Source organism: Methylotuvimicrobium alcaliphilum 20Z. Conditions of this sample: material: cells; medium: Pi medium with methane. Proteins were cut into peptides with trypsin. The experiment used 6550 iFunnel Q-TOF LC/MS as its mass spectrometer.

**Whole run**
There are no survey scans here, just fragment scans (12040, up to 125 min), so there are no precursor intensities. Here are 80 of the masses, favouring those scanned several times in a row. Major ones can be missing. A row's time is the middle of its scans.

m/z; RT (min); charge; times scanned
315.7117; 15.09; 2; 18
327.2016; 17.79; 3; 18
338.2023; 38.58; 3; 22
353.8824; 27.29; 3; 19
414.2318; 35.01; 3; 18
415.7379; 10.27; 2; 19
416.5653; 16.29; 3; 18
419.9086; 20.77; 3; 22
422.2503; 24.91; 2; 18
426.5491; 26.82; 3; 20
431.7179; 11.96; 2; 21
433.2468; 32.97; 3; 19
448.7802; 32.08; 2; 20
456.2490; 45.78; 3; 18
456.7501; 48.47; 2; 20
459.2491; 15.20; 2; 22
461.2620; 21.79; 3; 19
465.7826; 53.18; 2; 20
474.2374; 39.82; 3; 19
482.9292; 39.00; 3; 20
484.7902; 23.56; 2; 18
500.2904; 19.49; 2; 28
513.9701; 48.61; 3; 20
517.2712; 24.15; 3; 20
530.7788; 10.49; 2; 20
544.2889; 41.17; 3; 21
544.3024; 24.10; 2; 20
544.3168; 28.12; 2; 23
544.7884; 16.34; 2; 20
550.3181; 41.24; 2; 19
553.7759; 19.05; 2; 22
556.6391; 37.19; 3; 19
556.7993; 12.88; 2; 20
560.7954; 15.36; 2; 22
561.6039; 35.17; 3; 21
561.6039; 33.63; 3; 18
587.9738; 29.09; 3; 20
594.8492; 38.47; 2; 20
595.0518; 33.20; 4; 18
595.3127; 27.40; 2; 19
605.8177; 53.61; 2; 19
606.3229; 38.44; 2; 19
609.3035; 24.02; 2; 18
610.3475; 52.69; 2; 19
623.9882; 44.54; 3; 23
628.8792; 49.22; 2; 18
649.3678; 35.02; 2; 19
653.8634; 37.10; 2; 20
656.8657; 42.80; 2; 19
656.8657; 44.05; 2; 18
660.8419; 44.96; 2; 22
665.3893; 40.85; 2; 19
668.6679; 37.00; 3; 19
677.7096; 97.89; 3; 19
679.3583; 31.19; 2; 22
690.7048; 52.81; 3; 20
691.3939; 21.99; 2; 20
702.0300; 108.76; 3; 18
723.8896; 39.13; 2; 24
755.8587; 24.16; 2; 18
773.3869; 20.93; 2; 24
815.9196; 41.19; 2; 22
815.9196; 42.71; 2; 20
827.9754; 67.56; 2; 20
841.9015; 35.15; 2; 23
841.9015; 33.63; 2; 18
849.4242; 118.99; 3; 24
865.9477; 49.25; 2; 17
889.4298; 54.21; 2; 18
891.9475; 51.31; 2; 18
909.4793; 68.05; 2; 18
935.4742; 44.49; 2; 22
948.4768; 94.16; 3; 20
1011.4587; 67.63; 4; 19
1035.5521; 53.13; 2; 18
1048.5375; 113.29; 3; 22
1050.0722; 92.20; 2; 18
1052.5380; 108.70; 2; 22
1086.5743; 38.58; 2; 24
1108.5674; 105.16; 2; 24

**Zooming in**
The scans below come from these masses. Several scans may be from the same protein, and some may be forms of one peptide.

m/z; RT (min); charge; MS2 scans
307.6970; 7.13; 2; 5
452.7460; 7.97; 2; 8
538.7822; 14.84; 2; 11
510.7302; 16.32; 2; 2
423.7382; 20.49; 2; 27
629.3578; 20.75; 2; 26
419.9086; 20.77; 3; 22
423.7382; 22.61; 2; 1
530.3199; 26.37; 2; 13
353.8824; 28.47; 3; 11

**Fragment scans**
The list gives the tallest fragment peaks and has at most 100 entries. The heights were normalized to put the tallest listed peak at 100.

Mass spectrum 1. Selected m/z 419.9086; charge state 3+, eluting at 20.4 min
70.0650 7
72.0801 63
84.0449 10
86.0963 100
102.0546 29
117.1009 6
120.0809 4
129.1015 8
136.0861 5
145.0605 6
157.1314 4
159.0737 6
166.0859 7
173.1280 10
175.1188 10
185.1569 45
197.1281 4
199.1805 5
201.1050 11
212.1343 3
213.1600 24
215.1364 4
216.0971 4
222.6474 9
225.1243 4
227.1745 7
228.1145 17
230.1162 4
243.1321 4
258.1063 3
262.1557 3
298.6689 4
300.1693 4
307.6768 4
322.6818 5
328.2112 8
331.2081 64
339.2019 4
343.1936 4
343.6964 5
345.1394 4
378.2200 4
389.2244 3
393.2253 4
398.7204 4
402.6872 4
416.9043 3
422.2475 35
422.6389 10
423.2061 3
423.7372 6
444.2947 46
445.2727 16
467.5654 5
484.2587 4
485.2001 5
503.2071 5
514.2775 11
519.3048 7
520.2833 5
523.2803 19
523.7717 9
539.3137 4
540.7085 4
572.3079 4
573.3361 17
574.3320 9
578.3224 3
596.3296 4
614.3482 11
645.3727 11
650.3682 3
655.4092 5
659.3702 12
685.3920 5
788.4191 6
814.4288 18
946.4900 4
Hits:
1. VIVGTSGAELGVR (0.99)
Protein: Methanol dehydrogenase, large subunit (mxaF, G4SV13)
Peak identities: y1 175.1188; y3 331.2081; y4 444.2947; y4^2 222.6474; y5 573.3361; y8 788.4191; y10 946.4900; y11^2 523.2803; b2 213.1600; b7 614.3482; b8 685.3920; b9 814.4288; y11-H2O^2 514.2775; b6-H2O 539.3137; b7-H2O 596.3296; internal-SG 145.0605; internal-EL-CO 215.1364; internal-SGA 216.0971; internal-EL-H2O 225.1243; internal-EL 243.1321; internal-GAE 258.1063; internal-SGAE 345.1394; imm. V 72.0801; imm. E-H2O 84.0449; imm. L/I 86.0963; imm. E 102.0546

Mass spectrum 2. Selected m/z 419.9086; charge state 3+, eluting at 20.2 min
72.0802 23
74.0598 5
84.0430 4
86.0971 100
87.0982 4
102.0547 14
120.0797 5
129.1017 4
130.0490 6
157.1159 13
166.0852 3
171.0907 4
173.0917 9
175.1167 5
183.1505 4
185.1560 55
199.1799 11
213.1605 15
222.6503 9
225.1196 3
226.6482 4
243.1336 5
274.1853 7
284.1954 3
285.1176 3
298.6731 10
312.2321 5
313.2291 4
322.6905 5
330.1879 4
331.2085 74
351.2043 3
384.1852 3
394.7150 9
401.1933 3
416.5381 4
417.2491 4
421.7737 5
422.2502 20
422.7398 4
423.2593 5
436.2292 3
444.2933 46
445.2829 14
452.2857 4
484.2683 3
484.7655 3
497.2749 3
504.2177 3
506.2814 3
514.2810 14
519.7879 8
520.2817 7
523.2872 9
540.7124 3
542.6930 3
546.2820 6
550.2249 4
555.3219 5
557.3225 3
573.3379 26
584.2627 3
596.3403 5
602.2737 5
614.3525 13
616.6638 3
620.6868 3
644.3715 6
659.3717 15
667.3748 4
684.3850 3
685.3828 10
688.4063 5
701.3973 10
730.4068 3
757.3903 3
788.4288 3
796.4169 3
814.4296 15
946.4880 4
Same precursor as scan 1 and at about the same time. Shared peaks include that scan's y1, y3, y4, y4^2, y5, y8, y10 and y11^2.
Hits:
1. VIVGTSGAELGVR (0.99)
Protein: Methanol dehydrogenase, large subunit (mxaF, G4SV13)
Peak identities: y1 175.1167; y2 274.1853; y3 331.2085; y4 444.2933; y4^2 222.6503; y5 573.3379; y6 644.3715; y6^2 322.6905; y7 701.3973; y7^2 351.2043; y8 788.4288; y8^2 394.7150; y10 946.4880; y11^2 523.2872; b2 213.1605; b3 312.2321; b6 557.3225; b7 614.3525; b8 685.3828; b9 814.4296; y5-H2O 555.3219; y9-H2O^2 436.2292; y11-H2O^2 514.2810; b5-H2O 452.2857; b7-H2O 596.3403; b8-H2O 667.3748; b9-H2O 796.4169; internal-EL 243.1336; imm. V 72.0802; imm. T 74.0598; imm. E-H2O 84.0430; imm. L/I 86.0971; imm. E 102.0547

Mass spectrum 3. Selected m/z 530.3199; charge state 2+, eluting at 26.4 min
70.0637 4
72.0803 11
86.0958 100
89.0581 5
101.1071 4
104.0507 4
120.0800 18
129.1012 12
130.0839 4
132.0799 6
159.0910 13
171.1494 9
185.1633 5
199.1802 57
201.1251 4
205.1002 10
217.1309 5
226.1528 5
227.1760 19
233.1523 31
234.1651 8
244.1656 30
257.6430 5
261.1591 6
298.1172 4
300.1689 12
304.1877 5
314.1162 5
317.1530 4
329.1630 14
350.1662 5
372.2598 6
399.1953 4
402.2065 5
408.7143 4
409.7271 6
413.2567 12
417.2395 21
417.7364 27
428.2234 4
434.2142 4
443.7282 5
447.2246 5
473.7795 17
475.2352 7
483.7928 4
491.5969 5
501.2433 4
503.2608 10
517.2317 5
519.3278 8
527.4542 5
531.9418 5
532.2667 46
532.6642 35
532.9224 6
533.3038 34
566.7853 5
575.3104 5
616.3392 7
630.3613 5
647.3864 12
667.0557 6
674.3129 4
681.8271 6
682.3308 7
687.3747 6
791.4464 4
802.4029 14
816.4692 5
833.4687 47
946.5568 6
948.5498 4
Hits:
1. ILWQFKPK (0.99)
Protein: Methanol dehydrogenase, large subunit (mxaF, G4SV13)
Peak identities: y2 244.1656; y3 372.2598; y4 519.3278; y5 647.3864; y6 833.4687; y6^2 417.2395; y7 946.5568; y7^2 473.7795; b2 227.1760; b3 413.2567; b6 816.4692; y1-H2O 129.1012; y1-NH3 130.0839; y5-NH3 630.3613; a2 199.1802; internal-LW 300.1689; imm. P 70.0637; imm. L/I 86.0958; imm. K 101.1071; imm. F 120.0800; imm. W 159.0910

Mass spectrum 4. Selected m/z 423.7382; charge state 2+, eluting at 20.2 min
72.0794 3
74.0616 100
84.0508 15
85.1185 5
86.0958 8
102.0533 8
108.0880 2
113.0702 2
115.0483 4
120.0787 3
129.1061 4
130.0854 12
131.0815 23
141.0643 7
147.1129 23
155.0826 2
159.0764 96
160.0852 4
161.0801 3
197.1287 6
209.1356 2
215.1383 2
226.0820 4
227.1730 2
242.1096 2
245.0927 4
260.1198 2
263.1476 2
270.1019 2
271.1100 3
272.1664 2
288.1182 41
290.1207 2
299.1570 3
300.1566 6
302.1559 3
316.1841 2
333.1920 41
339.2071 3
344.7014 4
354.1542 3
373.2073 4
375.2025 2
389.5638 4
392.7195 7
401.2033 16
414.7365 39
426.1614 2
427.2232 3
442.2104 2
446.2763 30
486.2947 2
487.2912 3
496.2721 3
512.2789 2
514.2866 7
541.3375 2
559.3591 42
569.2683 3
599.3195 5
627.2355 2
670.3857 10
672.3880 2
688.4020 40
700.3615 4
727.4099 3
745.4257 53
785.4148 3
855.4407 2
Hits:
1. TGELLWK (0.99)
Protein: Methanol dehydrogenase, large subunit (mxaF, G4SV13)
Peak identities: y1 147.1129; y2 333.1920; y3 446.2763; y4 559.3591; y5 688.4020; y5^2 344.7014; y6 745.4257; b2 159.0764; b3 288.1182; b4 401.2033; b5 514.2866; b6 700.3615; y1-NH3 130.0854; y5-H2O 670.3857; y6-H2O 727.4099; b2-H2O 141.0643; b5-H2O 496.2721; a2 131.0815; a4 373.2073; a5 486.2947; prec-H2O^2 414.7365; internal-LL 227.1730; internal-GEL 300.1566; imm. L/I 86.0958

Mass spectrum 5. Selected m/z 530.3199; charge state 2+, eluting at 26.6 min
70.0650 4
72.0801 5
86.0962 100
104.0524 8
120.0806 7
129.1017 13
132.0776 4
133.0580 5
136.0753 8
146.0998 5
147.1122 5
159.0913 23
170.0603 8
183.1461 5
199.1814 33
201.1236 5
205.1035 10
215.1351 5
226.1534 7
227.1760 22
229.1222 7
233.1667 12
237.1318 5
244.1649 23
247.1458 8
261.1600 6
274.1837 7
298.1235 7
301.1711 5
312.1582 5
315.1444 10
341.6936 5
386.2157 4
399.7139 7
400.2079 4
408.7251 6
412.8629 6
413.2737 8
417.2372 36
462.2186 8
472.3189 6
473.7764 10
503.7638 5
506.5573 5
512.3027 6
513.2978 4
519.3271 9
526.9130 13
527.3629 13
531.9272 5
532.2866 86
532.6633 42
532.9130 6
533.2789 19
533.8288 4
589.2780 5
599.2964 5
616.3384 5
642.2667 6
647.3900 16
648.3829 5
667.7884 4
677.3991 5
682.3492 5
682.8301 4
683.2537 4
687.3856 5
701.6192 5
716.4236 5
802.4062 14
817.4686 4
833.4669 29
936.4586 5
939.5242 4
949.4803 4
The same precursor as scan 3 and at about the same time. The peaks in common include that scan's b2, y2, y4, y5, y6, y6^2 and y7^2.
Hits:
1. ILWQFKPK (0.99)
Protein: Methanol dehydrogenase, large subunit (mxaF, G4SV13)
Peak identities: y1 147.1122; y2 244.1649; y4 519.3271; y5 647.3900; y6 833.4669; y6^2 417.2372; y7^2 473.7764; b2 227.1760; y1-H2O 129.1017; y2-H2O 226.1534; y6-NH3^2 408.7251; a2 199.1814; imm. P 70.0650; imm. L/I 86.0962; imm. F 120.0806; imm. W 159.0913

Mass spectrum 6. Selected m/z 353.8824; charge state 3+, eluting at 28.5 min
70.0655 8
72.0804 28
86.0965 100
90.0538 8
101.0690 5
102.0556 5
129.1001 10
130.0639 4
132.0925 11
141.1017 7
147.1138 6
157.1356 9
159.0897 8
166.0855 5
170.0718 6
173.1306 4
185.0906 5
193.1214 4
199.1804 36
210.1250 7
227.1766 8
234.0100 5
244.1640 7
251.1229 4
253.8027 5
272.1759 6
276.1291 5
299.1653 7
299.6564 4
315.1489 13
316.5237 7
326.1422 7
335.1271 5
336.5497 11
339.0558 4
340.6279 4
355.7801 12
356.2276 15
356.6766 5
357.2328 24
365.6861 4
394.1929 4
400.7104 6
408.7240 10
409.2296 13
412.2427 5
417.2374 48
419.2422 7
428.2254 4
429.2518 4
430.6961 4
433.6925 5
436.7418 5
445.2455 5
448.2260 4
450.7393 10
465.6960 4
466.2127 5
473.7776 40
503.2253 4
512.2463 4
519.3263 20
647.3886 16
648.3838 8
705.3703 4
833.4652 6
Same neutral mass as scan 3, at another charge, but 2 min later. The peaks in common include scan 3's b2, y2, y4, y5, y6, y6^2 and y7^2.
Hits:
1. ILWQFKPK (0.99)
Protein: Methanol dehydrogenase, large subunit (mxaF, G4SV13)
Peak identities: y1 147.1138; y2 244.1640; y4 519.3263; y5 647.3886; y6 833.4652; y6^2 417.2374; y7^2 473.7776; b2 227.1766; y6-NH3^2 408.7240; a2 199.1804; internal-LWQ 428.2254; imm. P 70.0655; imm. L/I 86.0965; imm. W 159.0897

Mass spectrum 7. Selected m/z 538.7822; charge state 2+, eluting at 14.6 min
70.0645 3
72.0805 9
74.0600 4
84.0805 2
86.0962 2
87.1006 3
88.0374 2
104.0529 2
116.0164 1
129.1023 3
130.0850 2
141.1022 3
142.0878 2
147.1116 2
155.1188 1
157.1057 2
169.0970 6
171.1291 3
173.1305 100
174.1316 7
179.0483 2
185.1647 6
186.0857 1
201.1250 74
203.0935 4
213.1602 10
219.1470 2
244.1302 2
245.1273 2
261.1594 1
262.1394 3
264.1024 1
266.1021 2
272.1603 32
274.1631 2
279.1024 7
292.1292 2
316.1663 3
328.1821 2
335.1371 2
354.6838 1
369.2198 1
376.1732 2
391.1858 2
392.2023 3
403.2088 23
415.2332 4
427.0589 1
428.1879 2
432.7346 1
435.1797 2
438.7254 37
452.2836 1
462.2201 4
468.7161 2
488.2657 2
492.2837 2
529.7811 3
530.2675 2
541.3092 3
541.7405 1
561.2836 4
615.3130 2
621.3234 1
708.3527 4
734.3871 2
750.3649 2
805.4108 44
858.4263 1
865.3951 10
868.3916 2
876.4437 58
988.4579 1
Hits:
1. TVAPFVAEDK (0.99)
Protein: Methanol dehydrogenase, large subunit (mxaF, G4SV13)
Peak identities: y1 147.1116; y2 262.1394; y3 391.1858; y4 462.2201; y5 561.2836; y6 708.3527; y6^2 354.6838; y7 805.4108; y7^2 403.2088; y8 876.4437; y8^2 438.7254; y9^2 488.2657; b2 201.1250; b3 272.1603; b4 369.2198; y1-H2O 129.1023; y1-NH3 130.0850; y2-H2O 244.1302; y8-H2O 858.4263; a1 74.0600; a2 173.1305; prec-H2O^2 529.7811; prec-NH3^2 530.2675; internal-AP-CO 141.1022; internal-AP 169.0970; internal-PF 245.1273; internal-APF 316.1663; internal-VAPF 415.2332; imm. P 70.0645; imm. V 72.0805; imm. K-NH3 84.0805; a2 isotope 174.1316

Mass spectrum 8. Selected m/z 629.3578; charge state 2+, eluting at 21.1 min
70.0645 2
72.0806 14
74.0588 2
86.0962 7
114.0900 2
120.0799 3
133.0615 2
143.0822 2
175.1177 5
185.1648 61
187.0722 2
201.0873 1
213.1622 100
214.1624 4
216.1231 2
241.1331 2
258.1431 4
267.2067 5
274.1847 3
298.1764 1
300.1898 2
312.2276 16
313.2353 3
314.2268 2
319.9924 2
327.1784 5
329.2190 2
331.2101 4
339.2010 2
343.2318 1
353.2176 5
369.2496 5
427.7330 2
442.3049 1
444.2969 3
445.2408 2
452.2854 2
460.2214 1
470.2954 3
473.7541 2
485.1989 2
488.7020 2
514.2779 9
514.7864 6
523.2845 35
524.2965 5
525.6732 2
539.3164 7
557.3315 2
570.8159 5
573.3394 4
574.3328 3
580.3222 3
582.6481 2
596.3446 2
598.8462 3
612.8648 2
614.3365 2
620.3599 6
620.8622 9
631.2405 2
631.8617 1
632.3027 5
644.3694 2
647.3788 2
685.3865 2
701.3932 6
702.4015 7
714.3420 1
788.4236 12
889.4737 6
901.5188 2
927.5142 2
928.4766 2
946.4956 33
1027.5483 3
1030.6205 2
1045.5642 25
Same neutral mass as scan 1, at another charge. Recurring here: scan 1's b8, y1, y3, y4, y5, y8, y10 and y11^2.
Hits:
1. VIVGTSGAELGVR (0.99)
Protein: Methanol dehydrogenase, large subunit (mxaF, G4SV13)
Peak identities: y1 175.1177; y2 274.1847; y3 331.2101; y4 444.2969; y5 573.3394; y6 644.3694; y7 701.3932; y8 788.4236; y9 889.4737; y9^2 445.2408; y10 946.4956; y10^2 473.7541; y11 1045.5642; y11^2 523.2845; b2 213.1622; b3 312.2276; b4 369.2496; b5 470.2954; b6 557.3315; b8 685.3865; b10 927.5142; y10-H2O 928.4766; y11-H2O 1027.5483; y11-H2O^2 514.2779; y12-H2O^2 570.8159; b5-H2O 452.2854; b6-H2O 539.3164; b7-H2O 596.3446; a2 185.1648; a5 442.3049; prec-H2O^2 620.3599; internal-AE 201.0873; internal-VGT 258.1431; imm. V 72.0806; imm. T 74.0588; imm. L/I 86.0962; prec-H2O^2 isotope 620.8622

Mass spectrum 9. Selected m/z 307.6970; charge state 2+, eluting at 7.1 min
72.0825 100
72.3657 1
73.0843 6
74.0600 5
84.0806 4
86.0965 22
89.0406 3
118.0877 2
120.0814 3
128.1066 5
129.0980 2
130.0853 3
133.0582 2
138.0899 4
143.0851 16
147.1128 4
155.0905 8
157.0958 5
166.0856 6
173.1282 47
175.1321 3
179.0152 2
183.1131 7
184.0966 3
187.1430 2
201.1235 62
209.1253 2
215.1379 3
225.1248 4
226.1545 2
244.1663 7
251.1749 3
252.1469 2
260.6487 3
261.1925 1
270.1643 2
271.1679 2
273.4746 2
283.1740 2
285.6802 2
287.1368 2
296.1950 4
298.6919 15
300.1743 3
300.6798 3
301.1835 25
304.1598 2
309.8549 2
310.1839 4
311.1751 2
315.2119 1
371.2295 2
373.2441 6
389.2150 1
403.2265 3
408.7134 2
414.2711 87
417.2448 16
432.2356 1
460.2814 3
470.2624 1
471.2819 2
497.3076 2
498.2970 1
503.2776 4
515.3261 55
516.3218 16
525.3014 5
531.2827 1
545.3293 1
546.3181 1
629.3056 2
Hits: unidentified

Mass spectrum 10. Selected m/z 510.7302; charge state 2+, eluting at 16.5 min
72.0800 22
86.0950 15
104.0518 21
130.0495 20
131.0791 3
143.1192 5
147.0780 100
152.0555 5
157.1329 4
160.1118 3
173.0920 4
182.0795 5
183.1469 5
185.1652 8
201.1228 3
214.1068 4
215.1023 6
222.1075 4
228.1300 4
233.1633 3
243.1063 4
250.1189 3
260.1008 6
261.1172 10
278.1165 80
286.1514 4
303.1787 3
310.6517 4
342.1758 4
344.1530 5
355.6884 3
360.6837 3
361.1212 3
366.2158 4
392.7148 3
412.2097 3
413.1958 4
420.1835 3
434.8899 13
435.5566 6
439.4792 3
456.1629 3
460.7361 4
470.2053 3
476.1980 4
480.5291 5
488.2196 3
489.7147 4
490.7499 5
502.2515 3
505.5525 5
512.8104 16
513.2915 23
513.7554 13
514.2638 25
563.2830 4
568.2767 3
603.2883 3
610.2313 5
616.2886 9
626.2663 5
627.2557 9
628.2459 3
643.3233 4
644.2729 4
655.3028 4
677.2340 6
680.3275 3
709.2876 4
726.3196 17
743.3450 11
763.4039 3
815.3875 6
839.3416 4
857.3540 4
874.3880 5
Hits:
1. QNTNWVMQ (0.95)
Protein: Methanol dehydrogenase, large subunit (mxaF, G4SV13)
Peak identities: y1 147.0780; y2 278.1165; b2 243.1063; b3 344.1530; b5 644.2729; b6 743.3450; b7 874.3880; y1-NH3 130.0495; b5-H2O 626.2663; b5-NH3 627.2557; b6-NH3 726.3196; b7-NH3 857.3540; imm. V 72.0800; imm. M 104.0518

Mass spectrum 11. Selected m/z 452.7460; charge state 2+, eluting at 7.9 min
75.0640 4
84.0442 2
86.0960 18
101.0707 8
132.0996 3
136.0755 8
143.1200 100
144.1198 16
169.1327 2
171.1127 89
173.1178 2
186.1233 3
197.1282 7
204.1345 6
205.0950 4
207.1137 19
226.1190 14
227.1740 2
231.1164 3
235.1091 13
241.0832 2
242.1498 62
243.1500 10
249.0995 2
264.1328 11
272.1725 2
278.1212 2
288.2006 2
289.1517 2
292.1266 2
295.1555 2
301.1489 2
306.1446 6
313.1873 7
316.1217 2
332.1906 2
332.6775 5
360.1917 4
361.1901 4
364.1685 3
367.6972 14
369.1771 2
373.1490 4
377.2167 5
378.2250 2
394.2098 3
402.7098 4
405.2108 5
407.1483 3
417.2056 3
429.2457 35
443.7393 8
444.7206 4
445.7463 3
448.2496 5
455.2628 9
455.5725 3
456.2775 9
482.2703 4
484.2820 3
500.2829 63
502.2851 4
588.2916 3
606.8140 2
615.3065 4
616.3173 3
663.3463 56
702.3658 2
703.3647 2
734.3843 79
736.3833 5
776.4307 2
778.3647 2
Hits:
1. GLAYAPQGK (0.99)
Protein: Methanol dehydrogenase, large subunit (mxaF, G4SV13)
Peak identities: y2 204.1345; y3 332.1906; y4 429.2457; y5 500.2829; y6 663.3463; y7 734.3843; y7^2 367.6972; b2 171.1127; b3 242.1498; b4 405.2108; y2-H2O 186.1233; a2 143.1200; a4 377.2167; prec-H2O^2 443.7393; internal-AY-CO 207.1137; internal-PQ 226.1190; internal-AY 235.1091; internal-AYA 306.1446; imm. Q-NH3 84.0442; imm. L/I 86.0960; imm. Q 101.0707; imm. Y 136.0755

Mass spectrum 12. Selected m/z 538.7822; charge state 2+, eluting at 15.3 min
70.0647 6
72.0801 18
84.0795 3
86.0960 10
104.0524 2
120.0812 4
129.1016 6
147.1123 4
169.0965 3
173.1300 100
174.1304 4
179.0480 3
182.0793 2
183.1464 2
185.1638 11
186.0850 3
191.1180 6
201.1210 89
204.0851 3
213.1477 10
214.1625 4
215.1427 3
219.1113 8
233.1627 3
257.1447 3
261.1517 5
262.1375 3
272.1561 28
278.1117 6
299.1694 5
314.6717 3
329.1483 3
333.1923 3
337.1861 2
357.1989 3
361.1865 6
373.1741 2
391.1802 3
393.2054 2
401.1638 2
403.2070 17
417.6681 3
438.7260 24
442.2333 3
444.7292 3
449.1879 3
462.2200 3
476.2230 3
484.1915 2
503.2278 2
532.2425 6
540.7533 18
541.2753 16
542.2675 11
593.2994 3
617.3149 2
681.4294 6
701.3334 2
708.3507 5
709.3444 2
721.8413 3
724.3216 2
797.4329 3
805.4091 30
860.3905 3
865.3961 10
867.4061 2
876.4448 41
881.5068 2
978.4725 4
Same precursor as scan 7. The peaks in common include scan 7's y2, y3, y4, y6, y7, y7^2, y8 and y8^2.
Hits:
1. TVAPFVAEDK (0.99)
Protein: Methanol dehydrogenase, large subunit (mxaF, G4SV13)
Peak identities: y1 147.1123; y2 262.1375; y3 391.1802; y4 462.2200; y6 708.3507; y7 805.4091; y7^2 403.2070; y8 876.4448; y8^2 438.7260; b2 201.1210; b3 272.1561; y1-H2O 129.1016; y3-H2O 373.1741; b8-H2O 797.4329; a2 173.1300; internal-AP 169.0965; imm. P 70.0647; imm. V 72.0801; imm. K-NH3 84.0795; imm. F 120.0812

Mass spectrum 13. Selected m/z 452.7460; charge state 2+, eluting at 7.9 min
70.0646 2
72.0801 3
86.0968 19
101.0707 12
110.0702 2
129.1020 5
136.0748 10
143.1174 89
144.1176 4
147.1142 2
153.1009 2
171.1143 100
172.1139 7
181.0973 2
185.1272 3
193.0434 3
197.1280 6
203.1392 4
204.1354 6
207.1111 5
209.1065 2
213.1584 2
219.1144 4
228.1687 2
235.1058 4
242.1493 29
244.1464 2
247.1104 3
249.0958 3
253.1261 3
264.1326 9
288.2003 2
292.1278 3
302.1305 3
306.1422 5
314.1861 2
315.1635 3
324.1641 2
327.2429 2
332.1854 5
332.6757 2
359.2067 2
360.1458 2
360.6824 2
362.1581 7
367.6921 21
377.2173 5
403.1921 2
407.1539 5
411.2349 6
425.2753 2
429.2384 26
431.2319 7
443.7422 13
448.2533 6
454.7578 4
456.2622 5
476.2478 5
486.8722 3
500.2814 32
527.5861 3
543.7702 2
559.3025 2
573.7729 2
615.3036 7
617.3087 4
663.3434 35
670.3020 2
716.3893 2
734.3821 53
The same precursor as scan 11 and at about the same time. The peaks in common include that scan's b2, b3, y2, y4, y5, y6, y7 and y7^2.
Hits:
1. GLAYAPQGK (0.99)
Protein: Methanol dehydrogenase, large subunit (mxaF, G4SV13)
Peak identities: y1 147.1142; y2 204.1354; y4 429.2384; y5 500.2814; y6 663.3434; y7 734.3821; y7^2 367.6921; b2 171.1143; b3 242.1493; b5 476.2478; y1-H2O 129.1020; y3-NH3 315.1635; y4-H2O 411.2349; b2-H2O 153.1009; a2 143.1174; a5 448.2533; prec-H2O^2 443.7422; internal-LA 185.1272; internal-AY-CO 207.1111; internal-AY 235.1058; internal-AYA 306.1422; imm. P 70.0646; imm. L/I 86.0968; imm. Q 101.0707; imm. Y 136.0748

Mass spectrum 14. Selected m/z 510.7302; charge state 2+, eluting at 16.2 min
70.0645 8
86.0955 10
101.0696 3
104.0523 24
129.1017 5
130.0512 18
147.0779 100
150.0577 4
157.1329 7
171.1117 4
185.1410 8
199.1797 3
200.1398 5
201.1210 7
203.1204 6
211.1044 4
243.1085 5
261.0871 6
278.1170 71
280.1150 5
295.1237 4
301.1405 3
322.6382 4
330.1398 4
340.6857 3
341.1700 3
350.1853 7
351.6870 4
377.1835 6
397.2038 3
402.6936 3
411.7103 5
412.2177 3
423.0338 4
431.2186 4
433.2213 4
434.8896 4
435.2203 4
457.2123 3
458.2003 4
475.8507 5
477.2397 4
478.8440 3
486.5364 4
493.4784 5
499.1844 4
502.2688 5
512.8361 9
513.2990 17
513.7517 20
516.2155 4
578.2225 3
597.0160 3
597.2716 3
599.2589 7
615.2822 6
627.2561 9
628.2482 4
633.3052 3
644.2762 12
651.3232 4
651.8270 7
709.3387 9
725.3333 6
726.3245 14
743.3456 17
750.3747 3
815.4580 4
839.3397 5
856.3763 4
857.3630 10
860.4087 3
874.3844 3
The same precursor as scan 10 and at about the same time. Recurring here: scan 10's b2, b5, b6, b7, y1 and y2.
Hits:
1. QNTNWVMQ (0.95)
Protein: Methanol dehydrogenase, large subunit (mxaF, G4SV13)
Peak identities: y1 147.0779; y2 278.1170; y3 377.1835; b2 243.1085; b4 458.2003; b5 644.2762; b6 743.3456; b7 874.3844; y1-NH3 130.0512; y2-NH3 261.0871; b5-NH3 627.2561; b6-H2O 725.3333; b6-NH3 726.3245; b7-H2O 856.3763; b7-NH3 857.3630; a1 101.0696; internal-NTN 330.1398; internal-NTNW 516.2155; imm. M 104.0523

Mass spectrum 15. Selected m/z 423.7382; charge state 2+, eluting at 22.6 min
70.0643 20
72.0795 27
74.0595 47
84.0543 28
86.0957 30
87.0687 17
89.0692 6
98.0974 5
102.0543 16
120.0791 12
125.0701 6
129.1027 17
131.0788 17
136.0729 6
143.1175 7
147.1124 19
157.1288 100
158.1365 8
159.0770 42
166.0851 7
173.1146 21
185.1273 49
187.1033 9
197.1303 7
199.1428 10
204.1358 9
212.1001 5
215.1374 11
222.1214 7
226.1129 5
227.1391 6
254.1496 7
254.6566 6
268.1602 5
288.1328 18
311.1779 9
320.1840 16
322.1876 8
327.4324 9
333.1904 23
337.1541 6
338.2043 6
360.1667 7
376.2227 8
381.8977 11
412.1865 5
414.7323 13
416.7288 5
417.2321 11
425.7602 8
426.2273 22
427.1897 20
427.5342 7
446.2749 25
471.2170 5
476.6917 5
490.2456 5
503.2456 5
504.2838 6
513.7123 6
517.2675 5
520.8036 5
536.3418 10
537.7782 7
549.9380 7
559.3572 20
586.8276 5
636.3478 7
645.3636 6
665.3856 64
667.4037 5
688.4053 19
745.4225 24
The same precursor as scan 4, but 2 min later. Recurring here: that scan's b2, y1, y2, y3, y4, y5 and y6.
Hits:
1. TGELLWK (0.99)
Protein: Methanol dehydrogenase, large subunit (mxaF, G4SV13)
Peak identities: y1 147.1124; y2 333.1904; y3 446.2749; y4 559.3572; y5 688.4053; y6 745.4225; b2 159.0770; y1-H2O 129.1027; a1 74.0595; prec-H2O^2 414.7323; imm. L/I 86.0957; imm. E 102.0543

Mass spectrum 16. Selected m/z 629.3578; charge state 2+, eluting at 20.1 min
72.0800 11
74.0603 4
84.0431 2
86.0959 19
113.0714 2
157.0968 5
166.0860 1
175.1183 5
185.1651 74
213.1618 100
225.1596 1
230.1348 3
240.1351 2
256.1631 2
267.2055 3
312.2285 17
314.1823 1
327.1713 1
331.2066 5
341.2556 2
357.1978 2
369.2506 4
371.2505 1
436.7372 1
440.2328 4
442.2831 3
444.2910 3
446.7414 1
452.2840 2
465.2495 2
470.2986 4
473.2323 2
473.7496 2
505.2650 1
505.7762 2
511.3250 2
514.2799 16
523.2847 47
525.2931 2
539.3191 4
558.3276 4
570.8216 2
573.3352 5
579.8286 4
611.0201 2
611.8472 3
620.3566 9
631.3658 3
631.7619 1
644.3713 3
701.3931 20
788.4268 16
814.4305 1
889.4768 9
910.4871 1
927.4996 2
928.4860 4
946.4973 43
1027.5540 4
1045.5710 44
Same precursor as scan 8. The peaks in common include that scan's y6, y7, y8, y9, y10, y10^2, y11 and y11^2.
Hits:
1. VIVGTSGAELGVR (0.99)
Protein: Methanol dehydrogenase, large subunit (mxaF, G4SV13)
Peak identities: y1 175.1183; y3 331.2066; y4 444.2910; y5 573.3352; y6 644.3713; y7 701.3931; y8 788.4268; y9 889.4768; y10 946.4973; y10^2 473.7496; y11 1045.5710; y11^2 523.2847; y12^2 579.8286; b2 213.1618; b3 312.2285; b4 369.2506; b5 470.2986; b9 814.4305; b10 927.4996; y3-NH3 314.1823; y10-H2O 928.4860; y11-H2O 1027.5540; y11-H2O^2 514.2799; y12-H2O^2 570.8216; b5-H2O 452.2840; b6-H2O 539.3191; a2 185.1651; a4 341.2556; prec-H2O^2 620.3566; internal-VG 157.0968; imm. V 72.0800; imm. T 74.0603; imm. E-H2O 84.0431; imm. L/I 86.0959

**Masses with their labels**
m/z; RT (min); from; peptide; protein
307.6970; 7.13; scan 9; unknown; -
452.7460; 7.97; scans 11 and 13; GLAYAPQGK; mxaF
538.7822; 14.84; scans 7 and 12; TVAPFVAEDK; mxaF
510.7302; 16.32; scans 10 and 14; QNTNWVMQ; mxaF
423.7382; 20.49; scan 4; TGELLWK; mxaF
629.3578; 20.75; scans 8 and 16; VIVGTSGAELGVR; mxaF
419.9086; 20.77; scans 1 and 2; VIVGTSGAELGVR; mxaF
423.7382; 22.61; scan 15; TGELLWK; mxaF
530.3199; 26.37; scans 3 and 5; ILWQFKPK; mxaF
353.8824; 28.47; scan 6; ILWQFKPK; mxaF

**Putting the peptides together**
- Scans 1, 2, 3, 4, 5, 6, 7, 8, 10, 11, 12, 13, 14, 15 and 16: 6 peptides of Methanol dehydrogenase, large subunit (mxaF, G4SV13). These scans cover residues 39-46, 115-122, 139-147, 169-175 and 188-210 of its 602 residues.